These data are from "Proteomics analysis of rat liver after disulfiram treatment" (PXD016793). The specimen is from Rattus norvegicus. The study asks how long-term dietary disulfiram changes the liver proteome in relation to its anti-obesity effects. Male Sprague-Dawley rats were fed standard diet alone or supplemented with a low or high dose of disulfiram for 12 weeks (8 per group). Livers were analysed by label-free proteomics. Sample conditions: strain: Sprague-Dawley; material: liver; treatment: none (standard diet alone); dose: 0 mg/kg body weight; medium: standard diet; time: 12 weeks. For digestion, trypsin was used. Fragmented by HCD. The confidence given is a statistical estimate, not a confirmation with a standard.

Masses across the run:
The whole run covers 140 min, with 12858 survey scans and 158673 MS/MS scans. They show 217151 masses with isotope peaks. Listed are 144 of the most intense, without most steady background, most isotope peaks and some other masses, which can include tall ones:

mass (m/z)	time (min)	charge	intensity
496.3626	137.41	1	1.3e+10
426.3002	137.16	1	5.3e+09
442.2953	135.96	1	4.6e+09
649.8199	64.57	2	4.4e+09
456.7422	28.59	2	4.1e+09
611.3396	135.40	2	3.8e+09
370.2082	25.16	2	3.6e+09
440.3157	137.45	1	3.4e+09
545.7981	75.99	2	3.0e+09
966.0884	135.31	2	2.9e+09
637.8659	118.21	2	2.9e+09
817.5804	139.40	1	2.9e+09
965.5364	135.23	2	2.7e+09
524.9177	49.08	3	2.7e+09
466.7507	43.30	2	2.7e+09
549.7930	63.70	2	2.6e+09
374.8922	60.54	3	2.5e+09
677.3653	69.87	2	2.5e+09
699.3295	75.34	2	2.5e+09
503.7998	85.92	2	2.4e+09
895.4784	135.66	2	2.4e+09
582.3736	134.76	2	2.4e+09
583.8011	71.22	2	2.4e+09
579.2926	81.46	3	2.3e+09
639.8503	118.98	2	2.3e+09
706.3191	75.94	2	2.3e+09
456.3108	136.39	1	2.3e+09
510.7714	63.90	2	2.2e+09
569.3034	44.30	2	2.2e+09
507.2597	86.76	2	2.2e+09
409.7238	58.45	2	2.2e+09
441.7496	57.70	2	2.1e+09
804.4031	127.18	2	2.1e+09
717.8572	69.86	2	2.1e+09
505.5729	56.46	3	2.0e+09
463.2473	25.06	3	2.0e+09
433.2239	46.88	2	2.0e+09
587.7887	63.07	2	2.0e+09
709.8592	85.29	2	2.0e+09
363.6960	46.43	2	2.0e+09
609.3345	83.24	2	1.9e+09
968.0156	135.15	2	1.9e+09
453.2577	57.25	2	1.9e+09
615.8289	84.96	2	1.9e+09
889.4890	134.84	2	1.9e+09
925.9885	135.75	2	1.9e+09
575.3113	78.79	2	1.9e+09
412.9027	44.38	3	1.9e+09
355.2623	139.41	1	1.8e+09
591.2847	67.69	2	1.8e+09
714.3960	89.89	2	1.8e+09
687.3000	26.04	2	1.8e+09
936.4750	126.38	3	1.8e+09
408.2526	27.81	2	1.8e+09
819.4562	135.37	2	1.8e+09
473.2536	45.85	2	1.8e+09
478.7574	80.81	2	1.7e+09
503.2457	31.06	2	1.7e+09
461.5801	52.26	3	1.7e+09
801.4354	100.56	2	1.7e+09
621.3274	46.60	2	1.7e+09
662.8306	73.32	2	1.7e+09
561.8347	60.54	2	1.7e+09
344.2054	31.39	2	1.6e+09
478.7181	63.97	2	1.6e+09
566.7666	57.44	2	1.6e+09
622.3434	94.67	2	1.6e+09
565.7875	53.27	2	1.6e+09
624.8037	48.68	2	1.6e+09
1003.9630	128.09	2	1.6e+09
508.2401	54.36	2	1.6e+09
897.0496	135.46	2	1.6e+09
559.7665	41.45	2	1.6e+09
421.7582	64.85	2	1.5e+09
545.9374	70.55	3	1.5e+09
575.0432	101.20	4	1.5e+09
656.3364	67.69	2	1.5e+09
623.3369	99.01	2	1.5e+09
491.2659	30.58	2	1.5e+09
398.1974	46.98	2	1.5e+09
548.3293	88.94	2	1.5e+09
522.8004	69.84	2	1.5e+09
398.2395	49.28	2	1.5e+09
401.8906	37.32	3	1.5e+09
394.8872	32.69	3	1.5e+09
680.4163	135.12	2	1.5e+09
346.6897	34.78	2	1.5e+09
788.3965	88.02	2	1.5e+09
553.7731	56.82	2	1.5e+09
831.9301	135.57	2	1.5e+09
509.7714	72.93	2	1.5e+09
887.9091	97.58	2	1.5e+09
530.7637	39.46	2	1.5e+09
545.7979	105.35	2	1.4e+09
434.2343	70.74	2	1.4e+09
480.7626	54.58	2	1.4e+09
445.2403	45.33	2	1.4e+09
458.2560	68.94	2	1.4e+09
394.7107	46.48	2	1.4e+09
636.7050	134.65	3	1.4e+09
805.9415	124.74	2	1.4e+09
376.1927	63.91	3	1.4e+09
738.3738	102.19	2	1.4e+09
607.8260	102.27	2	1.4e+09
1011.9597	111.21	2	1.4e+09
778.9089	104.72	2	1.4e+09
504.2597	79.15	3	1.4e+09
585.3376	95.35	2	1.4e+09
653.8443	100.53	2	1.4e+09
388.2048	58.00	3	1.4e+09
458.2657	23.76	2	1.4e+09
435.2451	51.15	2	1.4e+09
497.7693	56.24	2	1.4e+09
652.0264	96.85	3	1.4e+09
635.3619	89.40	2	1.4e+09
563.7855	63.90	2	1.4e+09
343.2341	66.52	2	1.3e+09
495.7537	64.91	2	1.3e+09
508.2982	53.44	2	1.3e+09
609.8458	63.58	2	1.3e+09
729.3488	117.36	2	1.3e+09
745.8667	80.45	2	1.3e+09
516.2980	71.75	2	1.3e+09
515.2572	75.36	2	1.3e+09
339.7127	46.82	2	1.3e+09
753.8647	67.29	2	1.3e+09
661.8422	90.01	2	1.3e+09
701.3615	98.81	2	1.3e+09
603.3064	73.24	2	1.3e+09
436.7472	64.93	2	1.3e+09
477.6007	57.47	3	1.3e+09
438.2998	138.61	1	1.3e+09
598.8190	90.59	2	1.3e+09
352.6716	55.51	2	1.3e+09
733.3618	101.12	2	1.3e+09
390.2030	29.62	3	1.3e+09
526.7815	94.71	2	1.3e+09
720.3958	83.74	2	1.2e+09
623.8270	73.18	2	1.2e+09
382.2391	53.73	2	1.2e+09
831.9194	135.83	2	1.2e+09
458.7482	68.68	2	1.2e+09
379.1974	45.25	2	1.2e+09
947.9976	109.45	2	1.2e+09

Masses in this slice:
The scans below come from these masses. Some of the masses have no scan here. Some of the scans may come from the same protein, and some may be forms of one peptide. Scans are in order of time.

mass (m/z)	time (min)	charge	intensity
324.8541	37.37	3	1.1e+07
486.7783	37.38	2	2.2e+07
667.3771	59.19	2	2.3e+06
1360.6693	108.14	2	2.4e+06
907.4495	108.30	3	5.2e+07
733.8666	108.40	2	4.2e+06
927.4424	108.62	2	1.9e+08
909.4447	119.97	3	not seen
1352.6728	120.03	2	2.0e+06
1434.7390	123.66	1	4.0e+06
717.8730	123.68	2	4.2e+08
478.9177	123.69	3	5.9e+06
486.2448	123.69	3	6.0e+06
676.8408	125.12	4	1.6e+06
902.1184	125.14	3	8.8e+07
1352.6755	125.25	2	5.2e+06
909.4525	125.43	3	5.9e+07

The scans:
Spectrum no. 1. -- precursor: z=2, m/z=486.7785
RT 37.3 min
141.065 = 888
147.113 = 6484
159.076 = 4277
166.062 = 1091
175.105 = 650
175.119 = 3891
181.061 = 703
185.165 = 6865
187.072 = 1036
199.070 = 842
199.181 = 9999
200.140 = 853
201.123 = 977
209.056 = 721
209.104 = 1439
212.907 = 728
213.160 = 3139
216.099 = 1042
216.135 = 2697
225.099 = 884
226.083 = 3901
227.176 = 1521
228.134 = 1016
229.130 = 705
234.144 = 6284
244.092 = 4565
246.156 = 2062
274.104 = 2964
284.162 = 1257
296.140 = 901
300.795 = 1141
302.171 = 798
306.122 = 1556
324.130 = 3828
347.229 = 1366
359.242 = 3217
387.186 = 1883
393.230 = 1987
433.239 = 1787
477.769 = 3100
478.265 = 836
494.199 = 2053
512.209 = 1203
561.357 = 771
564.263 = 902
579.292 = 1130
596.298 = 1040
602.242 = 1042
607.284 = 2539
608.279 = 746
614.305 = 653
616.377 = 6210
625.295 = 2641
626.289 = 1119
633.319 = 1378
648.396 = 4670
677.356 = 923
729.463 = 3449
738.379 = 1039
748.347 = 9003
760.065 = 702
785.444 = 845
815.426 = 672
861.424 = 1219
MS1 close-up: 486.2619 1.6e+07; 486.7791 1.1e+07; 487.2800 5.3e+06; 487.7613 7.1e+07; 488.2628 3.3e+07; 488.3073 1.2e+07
Top candidate: ENLKEIAR
Conf.: high, 98%
Protein: Methylmalonate-semialdehyde/malonate-semialdehyde dehydrogenase [acylating], mitochondrial (Aldh6a1, Q02253)
Assigned peaks: 175.119 -> y1 +R; 246.156 -> y2 +A; 359.242 -> y3 +I; 616.377 -> y5 +KE; 729.463 -> y6 +L; 244.092 -> b2 +EN; 614.305 -> b5 +LKE; 229.130 -> y2-NH3; 226.083 -> b2-H2O; 596.298 -> b5-H2O; 216.099 -> a2; 477.769 -> p-H2O++; 478.265 -> p-NH3++
Probable second peptide in the scan: DAHSTLLSK [z=2] - 147.113 -> y1; 187.072 -> b2; 234.144 -> y2; 324.130 -> b3; 347.229 -> y3; 512.209 -> b5; 561.357 -> y5; 625.295 -> b6; 648.396 -> y6; 738.379 -> b7

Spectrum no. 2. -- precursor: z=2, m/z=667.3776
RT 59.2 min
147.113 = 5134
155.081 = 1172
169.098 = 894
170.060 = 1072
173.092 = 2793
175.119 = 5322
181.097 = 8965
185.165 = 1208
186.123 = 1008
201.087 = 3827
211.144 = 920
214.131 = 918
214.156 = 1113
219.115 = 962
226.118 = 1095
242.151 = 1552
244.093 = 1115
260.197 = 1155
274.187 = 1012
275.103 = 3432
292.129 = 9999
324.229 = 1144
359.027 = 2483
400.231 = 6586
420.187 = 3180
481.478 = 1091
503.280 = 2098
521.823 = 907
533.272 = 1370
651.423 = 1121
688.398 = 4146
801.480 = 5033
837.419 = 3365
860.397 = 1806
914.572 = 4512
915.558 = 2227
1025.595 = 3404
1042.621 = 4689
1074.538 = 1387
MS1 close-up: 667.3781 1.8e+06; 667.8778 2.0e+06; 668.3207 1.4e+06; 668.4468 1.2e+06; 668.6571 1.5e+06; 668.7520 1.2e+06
Top candidate: YQQLIK(cam)ENLK
Conf.: medium, 75%
Protein: Methylmalonate-semialdehyde/malonate-semialdehyde dehydrogenase [acylating], mitochondrial (Aldh6a1, Q02253), if the peptide is right
Assigned peaks: 147.113 -> y1 +K; 260.197 -> y2 +L; 503.280 -> y4 +EN; 688.398 -> y5 +K(cam); 801.480 -> y6 +I; 914.572 -> y7 +L; 1042.621 -> y8 +Q; 521.823 -> y8++; 292.129 -> b2 +YQ; 420.187 -> b3 +Q; 533.272 -> b4 +L; 1025.595 -> y8-NH3; 275.103 -> b2-NH3; 214.156 -> int. QL-CO; 242.151 -> int. QL; 244.093 -> int. EN

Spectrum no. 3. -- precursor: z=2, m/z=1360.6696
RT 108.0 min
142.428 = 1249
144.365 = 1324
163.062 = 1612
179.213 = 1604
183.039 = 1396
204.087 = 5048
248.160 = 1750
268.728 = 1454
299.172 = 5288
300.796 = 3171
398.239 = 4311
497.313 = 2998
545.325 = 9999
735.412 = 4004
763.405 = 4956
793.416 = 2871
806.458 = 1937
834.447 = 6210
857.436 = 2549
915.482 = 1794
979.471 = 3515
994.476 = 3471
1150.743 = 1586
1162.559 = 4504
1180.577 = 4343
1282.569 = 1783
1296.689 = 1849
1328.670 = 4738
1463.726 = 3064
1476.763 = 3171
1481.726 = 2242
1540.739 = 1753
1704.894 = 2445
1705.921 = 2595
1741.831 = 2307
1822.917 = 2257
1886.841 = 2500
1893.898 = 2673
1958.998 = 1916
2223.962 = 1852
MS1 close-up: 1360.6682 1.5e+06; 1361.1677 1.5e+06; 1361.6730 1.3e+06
Top candidate: GLQVVEHAC(cam)SVTSLM(ox)LGETM(ox)PSITK
Conf.: high, 99%
Protein: Methylmalonate-semialdehyde/malonate-semialdehyde dehydrogenase [acylating], mitochondrial (Aldh6a1, Q02253)
Assigned peaks: 248.160 -> y2 +TK; 545.325 -> y5 +PSI; 793.416 -> y7 +TM(ox); 979.471 -> y9 +GE; 1540.739 -> y14; 299.172 -> b3 +GLQ; 398.239 -> b4 +V; 497.313 -> b5 +V; 763.405 -> b7 +EH; 834.447 -> b8 +A; 994.476 -> b9 +C(cam); 1180.577 -> b11 +SV; 1481.726 -> b14 +TSL; 1741.831 -> b16 +M(ox)L; 915.482 -> y9-CH4SO; 1476.763 -> y14-CH4SO; 1162.559 -> b11-H2O; 1463.726 -> b14-H2O; 735.412 -> a7; 1328.670 -> p-CH4SO++

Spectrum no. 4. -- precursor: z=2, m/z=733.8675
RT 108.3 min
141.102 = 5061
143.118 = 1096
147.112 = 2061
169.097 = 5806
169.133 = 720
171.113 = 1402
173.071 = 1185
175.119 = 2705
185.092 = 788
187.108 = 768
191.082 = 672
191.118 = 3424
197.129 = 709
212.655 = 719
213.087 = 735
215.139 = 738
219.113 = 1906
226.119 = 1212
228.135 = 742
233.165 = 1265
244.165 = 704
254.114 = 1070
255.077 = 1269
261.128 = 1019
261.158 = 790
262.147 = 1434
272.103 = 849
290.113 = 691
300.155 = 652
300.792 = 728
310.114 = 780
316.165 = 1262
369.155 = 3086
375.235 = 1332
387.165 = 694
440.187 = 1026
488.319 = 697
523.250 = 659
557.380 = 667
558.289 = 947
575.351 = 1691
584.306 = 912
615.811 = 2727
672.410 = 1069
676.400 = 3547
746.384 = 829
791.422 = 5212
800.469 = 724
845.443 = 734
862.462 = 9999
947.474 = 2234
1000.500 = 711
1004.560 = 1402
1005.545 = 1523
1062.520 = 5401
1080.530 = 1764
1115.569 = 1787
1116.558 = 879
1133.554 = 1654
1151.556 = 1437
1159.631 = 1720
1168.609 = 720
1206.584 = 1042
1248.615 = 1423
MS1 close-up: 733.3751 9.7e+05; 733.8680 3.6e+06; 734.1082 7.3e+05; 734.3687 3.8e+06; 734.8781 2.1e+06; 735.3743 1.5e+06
Top candidate: AFPAW(diox)ADTSILSR
Conf.: fairly high, 90%
Protein: Methylmalonate-semialdehyde/malonate-semialdehyde dehydrogenase [acylating], mitochondrial (Aldh6a1, Q02253)
Assigned peaks: 175.119 -> y1 +R; 262.147 -> y2 +S; 375.235 -> y3 +L; 488.319 -> y4 +I; 575.351 -> y5 +S; 676.400 -> y6 +T; 791.422 -> y7 +D; 862.462 -> y8 +A; 1080.530 -> y9 +W(diox); 1248.615 -> y11 +PA; 219.113 -> b2 +AF; 316.165 -> b3 +P; 845.443 -> y8-NH3; 1062.520 -> y9-H2O; 1133.554 -> y10-H2O; 615.811 -> y11-H2O++; 191.118 -> a2; 141.102 -> int. PA-CO; 169.097 -> int. PA; 290.113 -> int. AW(diox); 387.165 -> int. PAW(diox)

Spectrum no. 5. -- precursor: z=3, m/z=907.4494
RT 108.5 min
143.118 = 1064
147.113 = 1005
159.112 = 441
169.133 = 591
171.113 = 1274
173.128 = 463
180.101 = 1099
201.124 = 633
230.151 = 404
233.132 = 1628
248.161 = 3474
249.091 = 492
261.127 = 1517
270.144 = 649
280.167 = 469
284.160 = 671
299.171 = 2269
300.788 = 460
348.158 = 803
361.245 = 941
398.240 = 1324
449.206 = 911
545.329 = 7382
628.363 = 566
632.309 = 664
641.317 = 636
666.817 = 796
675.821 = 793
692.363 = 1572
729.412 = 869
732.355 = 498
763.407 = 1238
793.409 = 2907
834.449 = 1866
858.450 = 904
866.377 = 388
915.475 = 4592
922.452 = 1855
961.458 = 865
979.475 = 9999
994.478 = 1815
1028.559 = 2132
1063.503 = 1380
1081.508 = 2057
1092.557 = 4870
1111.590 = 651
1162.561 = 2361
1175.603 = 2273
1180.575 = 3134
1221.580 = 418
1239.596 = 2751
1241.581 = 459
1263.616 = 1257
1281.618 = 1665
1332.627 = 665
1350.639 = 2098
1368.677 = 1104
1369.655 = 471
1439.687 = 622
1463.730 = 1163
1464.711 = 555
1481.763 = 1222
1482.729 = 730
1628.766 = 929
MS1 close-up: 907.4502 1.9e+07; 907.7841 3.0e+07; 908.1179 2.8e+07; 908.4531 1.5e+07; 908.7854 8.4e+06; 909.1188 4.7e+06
The same neutral mass as scan 3, in a different charge state and at about the same time. Shared peaks include that scan's b7, b8, b9, b11, y2, y5, y7 and y9.
Top candidate: GLQVVEHAC(cam)SVTSLM(ox)LGETM(ox)PSITK
Conf.: high, 99%
Protein: Methylmalonate-semialdehyde/malonate-semialdehyde dehydrogenase [acylating], mitochondrial (Aldh6a1, Q02253)
Assigned peaks: 147.113 -> y1 +K; 248.161 -> y2 +T; 361.245 -> y3 +I; 545.329 -> y5 +PS; 692.363 -> y6 +M(ox); 793.409 -> y7 +T; 922.452 -> y8 +E; 979.475 -> y9 +G; 1092.557 -> y10 +L; 1239.596 -> y11 +M(ox); 171.113 -> b2 +GL; 299.171 -> b3 +Q; 398.240 -> b4 +V; 763.407 -> b7 +VEH; 834.449 -> b8 +A; 994.478 -> b9 +C(cam); 1081.508 -> b10 +S; 1180.575 -> b11 +V; 1281.618 -> b12 +T; 641.317 -> b12++; 1628.766 -> b15 +SLM(ox); 230.151 -> y2-H2O; 628.363 -> y6-CH4SO; 729.412 -> y7-CH4SO; 915.475 -> y9-CH4SO; 961.458 -> y9-H2O; 1028.559 -> y10-CH4SO; 1175.603 -> y11-CH4SO; 1221.580 -> y11-H2O; 1063.503 -> b10-H2O; 1162.561 -> b11-H2O; 1263.616 -> b12-H2O; 632.309 -> b12-H2O++; 1350.639 -> b13-H2O; 675.821 -> b13-H2O++; 1463.730 -> b14-H2O; 1464.711 -> b14-NH3; 143.118 -> a2; 173.128 -> int. VT-CO; 201.124 -> int. VT; 233.132 -> int. LM(ox)-CO; 249.091 -> int. TM(ox); 261.127 -> int. LM(ox); 348.158 -> int. SLM(ox); 449.206 -> int. TSLM(ox)

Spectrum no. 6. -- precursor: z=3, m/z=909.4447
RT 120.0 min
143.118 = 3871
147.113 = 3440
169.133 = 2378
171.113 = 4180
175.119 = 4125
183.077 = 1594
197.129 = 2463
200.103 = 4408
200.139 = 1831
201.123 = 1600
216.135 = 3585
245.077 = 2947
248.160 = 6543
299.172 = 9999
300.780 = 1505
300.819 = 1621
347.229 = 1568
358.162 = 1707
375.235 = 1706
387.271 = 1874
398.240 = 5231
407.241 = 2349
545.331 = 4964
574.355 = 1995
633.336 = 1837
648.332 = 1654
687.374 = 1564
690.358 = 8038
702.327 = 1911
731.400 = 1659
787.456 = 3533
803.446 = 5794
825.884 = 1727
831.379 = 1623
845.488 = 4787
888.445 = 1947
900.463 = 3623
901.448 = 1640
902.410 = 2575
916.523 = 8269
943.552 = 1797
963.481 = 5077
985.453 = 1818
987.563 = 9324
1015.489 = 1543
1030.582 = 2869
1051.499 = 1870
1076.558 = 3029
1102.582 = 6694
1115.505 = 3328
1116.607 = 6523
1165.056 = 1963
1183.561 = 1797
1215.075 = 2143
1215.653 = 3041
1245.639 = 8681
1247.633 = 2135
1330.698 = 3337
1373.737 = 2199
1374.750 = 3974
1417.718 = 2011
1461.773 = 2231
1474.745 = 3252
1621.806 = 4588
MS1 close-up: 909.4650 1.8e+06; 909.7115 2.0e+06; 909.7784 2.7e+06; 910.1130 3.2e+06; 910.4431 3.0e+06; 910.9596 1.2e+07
Top candidate: no reliable match

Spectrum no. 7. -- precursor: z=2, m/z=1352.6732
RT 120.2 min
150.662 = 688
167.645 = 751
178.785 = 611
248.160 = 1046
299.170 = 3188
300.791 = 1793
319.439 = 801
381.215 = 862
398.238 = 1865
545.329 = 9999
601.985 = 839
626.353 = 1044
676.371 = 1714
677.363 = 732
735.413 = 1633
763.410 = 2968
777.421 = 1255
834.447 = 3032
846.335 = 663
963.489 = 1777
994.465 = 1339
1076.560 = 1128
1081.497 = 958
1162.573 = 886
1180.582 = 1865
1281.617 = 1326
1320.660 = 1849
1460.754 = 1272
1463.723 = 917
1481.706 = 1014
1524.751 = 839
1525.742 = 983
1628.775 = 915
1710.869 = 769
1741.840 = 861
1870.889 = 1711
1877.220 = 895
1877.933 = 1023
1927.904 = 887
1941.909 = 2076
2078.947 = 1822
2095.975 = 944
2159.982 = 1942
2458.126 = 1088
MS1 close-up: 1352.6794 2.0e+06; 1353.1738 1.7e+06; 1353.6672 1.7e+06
Against scan 3, the neutral mass is about 15.99 Da lighter. The peaks in common include that scan's b4, b7, b8, b9, b11, b16, y2 and y5. Shifted by that mass: that scan's y7 to 777.421, y9 to 963.489, y14 to 1524.751.
Top candidate: GLQVVEHAC(cam)SVTSLM(ox)LGETMPSITK
Conf.: high, 99%
Protein: Methylmalonate-semialdehyde/malonate-semialdehyde dehydrogenase [acylating], mitochondrial (Aldh6a1, Q02253)
Assigned peaks: 248.160 -> y2 +TK; 545.329 -> y5 +PSI; 676.371 -> y6 +M; 777.421 -> y7 +T; 963.489 -> y9 +GE; 1076.560 -> y10 +L; 1524.751 -> y14; 1710.869 -> y16 +SV; 1870.889 -> y17 +C(cam); 1941.909 -> y18 +A; 299.170 -> b3 +GLQ; 398.238 -> b4 +V; 626.353 -> b6 +VE; 763.410 -> b7 +H; 834.447 -> b8 +A; 994.465 -> b9 +C(cam); 1081.497 -> b10 +S; 1180.582 -> b11 +V; 1281.617 -> b12 +T; 1628.775 -> b15 +SLM(ox); 1741.840 -> b16 +L; 1927.904 -> b18 +GE; 2159.982 -> b20 +TM; 1460.754 -> y14-CH4SO; 1877.933 -> y18-CH4SO; 381.215 -> b4-NH3; 1162.573 -> b11-H2O; 1463.723 -> b14-H2O; 735.413 -> a7; 1320.660 -> p-CH4SO++; 1525.742 -> y14 13C

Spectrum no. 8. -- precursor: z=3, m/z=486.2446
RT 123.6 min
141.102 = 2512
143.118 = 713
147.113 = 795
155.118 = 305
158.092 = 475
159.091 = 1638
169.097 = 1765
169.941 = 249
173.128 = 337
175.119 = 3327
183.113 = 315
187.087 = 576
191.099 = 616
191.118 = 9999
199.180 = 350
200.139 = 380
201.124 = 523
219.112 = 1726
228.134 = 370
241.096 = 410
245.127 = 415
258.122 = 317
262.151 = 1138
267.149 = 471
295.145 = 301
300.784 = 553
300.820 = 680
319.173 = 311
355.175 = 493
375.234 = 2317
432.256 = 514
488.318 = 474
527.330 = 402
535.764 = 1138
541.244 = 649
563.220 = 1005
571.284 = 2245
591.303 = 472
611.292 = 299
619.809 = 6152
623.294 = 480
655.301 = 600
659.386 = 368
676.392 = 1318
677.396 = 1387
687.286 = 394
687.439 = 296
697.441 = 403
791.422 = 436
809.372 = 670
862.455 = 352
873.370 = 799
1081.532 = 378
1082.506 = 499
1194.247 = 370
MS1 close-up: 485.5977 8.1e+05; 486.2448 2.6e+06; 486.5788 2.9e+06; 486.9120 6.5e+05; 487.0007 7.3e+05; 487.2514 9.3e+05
Top candidate: none found

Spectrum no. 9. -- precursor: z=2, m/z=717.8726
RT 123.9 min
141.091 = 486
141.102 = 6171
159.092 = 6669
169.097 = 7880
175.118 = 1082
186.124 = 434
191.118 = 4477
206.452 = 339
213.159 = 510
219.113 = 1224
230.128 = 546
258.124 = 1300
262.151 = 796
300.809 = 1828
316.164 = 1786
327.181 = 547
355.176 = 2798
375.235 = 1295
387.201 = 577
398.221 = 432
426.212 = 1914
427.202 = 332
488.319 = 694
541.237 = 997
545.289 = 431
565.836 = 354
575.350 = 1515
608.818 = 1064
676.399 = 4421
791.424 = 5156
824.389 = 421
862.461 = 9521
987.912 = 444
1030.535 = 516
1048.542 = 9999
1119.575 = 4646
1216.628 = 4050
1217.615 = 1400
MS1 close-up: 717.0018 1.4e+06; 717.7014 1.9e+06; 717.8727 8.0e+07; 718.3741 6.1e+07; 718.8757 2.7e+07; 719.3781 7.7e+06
Relative to scan 4, the neutral mass is about 31.99 Da lighter. Recurring here: that scan's y1, y2, y3, y4, y5, y6, y7 and y8. Shifted by that mass: that scan's y9 to 1048.542, y11 to 1216.628.
Top candidate: AFPAWADTSILSR
Conf.: high, 99%
Protein: Methylmalonate-semialdehyde/malonate-semialdehyde dehydrogenase [acylating], mitochondrial (Aldh6a1, Q02253)
Assigned peaks: 175.118 -> y1 +R; 262.151 -> y2 +S; 375.235 -> y3 +L; 488.319 -> y4 +I; 575.350 -> y5 +S; 676.399 -> y6 +T; 791.424 -> y7 +D; 862.461 -> y8 +A; 1048.542 -> y9 +W; 1119.575 -> y10 +A; 1216.628 -> y11 +P; 608.818 -> y11++; 219.113 -> b2 +AF; 316.164 -> b3 +P; 387.201 -> b4 +A; 1030.535 -> y9-H2O; 191.118 -> a2; 141.102 -> int. PA-CO; 169.097 -> int. PA; 230.128 -> int. AW-CO; 258.124 -> int. AW; 355.176 -> int. PAW; 426.212 -> int. PAWA; 541.237 -> int. PAWAD; 159.092 -> imm W

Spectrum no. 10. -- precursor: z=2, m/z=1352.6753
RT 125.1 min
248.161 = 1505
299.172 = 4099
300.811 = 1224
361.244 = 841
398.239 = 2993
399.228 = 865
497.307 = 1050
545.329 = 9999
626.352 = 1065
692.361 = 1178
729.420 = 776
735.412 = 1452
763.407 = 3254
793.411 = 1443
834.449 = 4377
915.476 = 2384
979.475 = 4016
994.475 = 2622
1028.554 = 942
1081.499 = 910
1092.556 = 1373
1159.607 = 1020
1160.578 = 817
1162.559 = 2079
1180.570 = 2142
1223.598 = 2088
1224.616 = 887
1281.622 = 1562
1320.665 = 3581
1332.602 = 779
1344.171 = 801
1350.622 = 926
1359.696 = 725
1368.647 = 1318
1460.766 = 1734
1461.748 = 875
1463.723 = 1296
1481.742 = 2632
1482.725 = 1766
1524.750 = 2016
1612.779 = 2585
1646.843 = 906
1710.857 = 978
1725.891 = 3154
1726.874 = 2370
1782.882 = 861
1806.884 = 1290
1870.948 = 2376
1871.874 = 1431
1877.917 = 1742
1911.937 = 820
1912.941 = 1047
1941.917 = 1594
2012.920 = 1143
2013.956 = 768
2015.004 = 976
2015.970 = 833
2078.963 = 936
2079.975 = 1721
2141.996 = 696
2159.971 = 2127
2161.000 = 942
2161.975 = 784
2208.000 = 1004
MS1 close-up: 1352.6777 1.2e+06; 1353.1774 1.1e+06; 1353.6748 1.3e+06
The same precursor as scan 7, but 5 min later. A modification may sit on another residue here, which would move the fragments between the two sites. The peaks in common include scan 7's b10, b11, b12, y2, y5, y14, y16 and y18.
Top candidate: GLQVVEHAC(cam)SVTSLMLGETM(ox)PSITK
Conf.: high, 99%
Protein: Methylmalonate-semialdehyde/malonate-semialdehyde dehydrogenase [acylating], mitochondrial (Aldh6a1, Q02253)
Assigned peaks: 248.161 -> y2 +TK; 361.244 -> y3 +I; 545.329 -> y5 +PS; 692.361 -> y6 +M(ox); 793.411 -> y7 +T; 979.475 -> y9 +GE; 1092.556 -> y10 +L; 1223.598 -> y11 +M; 1524.750 -> y14 +TSL; 1710.857 -> y16 +SV; 1941.917 -> y18 +AC(cam); 2078.963 -> y19 +H; 2208.000 -> y20 +E; 299.172 -> b3 +GLQ; 398.239 -> b4 +V; 497.307 -> b5 +V; 626.352 -> b6 +E; 763.407 -> b7 +H; 834.449 -> b8 +A; 994.475 -> b9 +C(cam); 1081.499 -> b10 +S; 1180.570 -> b11 +V; 1281.622 -> b12 +T; 1368.647 -> b13 +S; 1481.742 -> b14 +L; 1612.779 -> b15 +M; 1782.882 -> b17 +LG; 1911.937 -> b18 +E; 915.476 -> y9-CH4SO; 1028.554 -> y10-CH4SO; 1159.607 -> y11-CH4SO; 1460.766 -> y14-CH4SO; 1806.884 -> y17-CH4SO; 1162.559 -> b11-H2O; 1350.622 -> b13-H2O; 1463.723 -> b14-H2O; 2141.996 -> b20-H2O; 735.412 -> a7; 1320.665 -> p-CH4SO++; 1344.171 -> p-NH3++; 1912.941 -> b18 13C; 2079.975 -> y19 13C

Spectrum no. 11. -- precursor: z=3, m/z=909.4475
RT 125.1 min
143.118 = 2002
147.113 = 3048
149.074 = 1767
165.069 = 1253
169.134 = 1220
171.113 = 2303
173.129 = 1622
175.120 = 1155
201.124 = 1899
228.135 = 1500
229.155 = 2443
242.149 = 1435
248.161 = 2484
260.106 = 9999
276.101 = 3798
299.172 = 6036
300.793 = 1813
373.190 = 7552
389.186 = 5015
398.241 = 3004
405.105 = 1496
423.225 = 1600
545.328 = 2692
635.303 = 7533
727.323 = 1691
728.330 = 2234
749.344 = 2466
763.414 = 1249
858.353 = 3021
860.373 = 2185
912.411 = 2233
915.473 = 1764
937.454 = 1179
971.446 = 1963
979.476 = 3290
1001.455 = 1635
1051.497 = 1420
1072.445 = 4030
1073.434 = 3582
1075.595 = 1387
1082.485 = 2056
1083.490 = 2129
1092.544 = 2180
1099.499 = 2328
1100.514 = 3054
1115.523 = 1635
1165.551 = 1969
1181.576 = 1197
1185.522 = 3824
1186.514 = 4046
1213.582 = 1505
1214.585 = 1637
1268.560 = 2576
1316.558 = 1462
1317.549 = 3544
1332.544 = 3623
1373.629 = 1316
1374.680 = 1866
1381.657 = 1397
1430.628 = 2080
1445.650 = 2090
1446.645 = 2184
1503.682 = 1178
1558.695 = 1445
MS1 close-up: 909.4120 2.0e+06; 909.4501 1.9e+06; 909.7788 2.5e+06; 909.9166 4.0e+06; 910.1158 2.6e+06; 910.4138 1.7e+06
Top candidate: GLQVVEHAC(cam)SVTSLMLGETM(ox)PSITK and a sodium ion in place of a proton (+21.982 Da), position not fixed by the fragments
Conf.: very low, 35%
Protein: Methylmalonate-semialdehyde/malonate-semialdehyde dehydrogenase [acylating], mitochondrial (Aldh6a1, Q02253), if the peptide is right
Assigned peaks: 147.113 -> y1 +K; 248.161 -> y2 +T; 545.328 -> y5 +PSI; 1001.455 -> y9; 1115.523 -> y20++; 1214.585 -> y22++ +VV; 171.113 -> b2 +GL; 299.172 -> b3 +Q; 398.241 -> b4 +V; 763.414 -> b7 +VEH; 143.118 -> a2

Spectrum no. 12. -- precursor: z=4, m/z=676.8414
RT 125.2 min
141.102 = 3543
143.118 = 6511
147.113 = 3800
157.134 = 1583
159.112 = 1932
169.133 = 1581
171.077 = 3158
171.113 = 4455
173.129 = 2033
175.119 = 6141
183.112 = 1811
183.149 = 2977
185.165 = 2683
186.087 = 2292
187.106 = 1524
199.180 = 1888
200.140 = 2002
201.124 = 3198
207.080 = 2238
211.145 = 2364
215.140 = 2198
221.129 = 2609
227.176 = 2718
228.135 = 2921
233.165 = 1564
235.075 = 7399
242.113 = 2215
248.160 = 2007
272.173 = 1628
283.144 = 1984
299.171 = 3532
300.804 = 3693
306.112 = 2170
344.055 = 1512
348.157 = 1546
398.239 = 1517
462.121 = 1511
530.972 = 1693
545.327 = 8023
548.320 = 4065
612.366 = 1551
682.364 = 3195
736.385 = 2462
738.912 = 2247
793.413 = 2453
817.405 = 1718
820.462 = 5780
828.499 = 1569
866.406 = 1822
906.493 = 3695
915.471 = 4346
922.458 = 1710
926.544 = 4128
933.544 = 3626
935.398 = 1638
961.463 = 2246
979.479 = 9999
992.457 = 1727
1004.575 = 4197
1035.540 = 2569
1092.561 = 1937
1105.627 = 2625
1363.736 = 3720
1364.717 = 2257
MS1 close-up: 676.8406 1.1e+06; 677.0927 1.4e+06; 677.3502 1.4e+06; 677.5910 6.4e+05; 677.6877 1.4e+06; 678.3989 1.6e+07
Same neutral mass as scan 10, at another charge and at about the same time. Recurring here: scan 10's b3, b4, y2, y5, y7, y9 and y10.
Top candidate: GLQVVEHAC(cam)SVTSLMLGETM(ox)PSITK
Conf.: fairly high, 90%
Protein: Methylmalonate-semialdehyde/malonate-semialdehyde dehydrogenase [acylating], mitochondrial (Aldh6a1, Q02253)
Assigned peaks: 147.113 -> y1 +K; 248.160 -> y2 +T; 545.327 -> y5 +PSI; 793.413 -> y7 +TM(ox); 922.458 -> y8 +E; 979.479 -> y9 +G; 1092.561 -> y10 +L; 171.113 -> b2 +GL; 299.171 -> b3 +Q; 398.239 -> b4 +V; 961.463 -> y9-H2O; 143.118 -> a2

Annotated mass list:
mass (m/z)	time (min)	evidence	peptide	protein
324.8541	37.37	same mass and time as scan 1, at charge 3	ENLKEIAR	Aldh6a1
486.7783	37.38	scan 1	ENLKEIAR	Aldh6a1
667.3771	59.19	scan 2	YQQLIK(cam)ENLK (uncertain)	Aldh6a1, if the peptide is right
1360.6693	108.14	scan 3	GLQVVEHAC(cam)SVTSLM(ox)LGETM(ox)PSITK	Aldh6a1
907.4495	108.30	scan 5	GLQVVEHAC(cam)SVTSLM(ox)LGETM(ox)PSITK	Aldh6a1
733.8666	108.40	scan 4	AFPAW(diox)ADTSILSR	Aldh6a1
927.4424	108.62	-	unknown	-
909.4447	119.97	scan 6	unknown	-
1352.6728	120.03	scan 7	GLQVVEHAC(cam)SVTSLM(ox)LGETMPSITK	Aldh6a1
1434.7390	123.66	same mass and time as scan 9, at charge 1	AFPAWADTSILSR	Aldh6a1
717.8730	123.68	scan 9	AFPAWADTSILSR	Aldh6a1
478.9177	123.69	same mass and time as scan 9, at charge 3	AFPAWADTSILSR	Aldh6a1
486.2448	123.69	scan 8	unknown	-
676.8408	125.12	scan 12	GLQVVEHAC(cam)SVTSLMLGETM(ox)PSITK	Aldh6a1
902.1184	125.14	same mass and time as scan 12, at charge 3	GLQVVEHAC(cam)SVTSLMLGETM(ox)PSITK	Aldh6a1
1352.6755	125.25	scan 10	GLQVVEHAC(cam)SVTSLMLGETM(ox)PSITK	Aldh6a1
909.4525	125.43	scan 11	GLQVVEHAC(cam)SVTSLMLGETM(ox)PSITK, carrying a sodium ion in place of a proton (+21.982 Da) at an undetermined site (only a guess)	Aldh6a1, if the peptide is right

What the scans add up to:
- Scans 1, 3, 4, 5, 7, 9, 10 and 12: 3 peptides of Methylmalonate-semialdehyde/malonate-semialdehyde dehydrogenase [acylating], mitochondrial (Aldh6a1, Q02253). These scans cover residues 89-101, 114-121 and 141-165 of its 535 residues. Scans 2 and 11 may belong here too.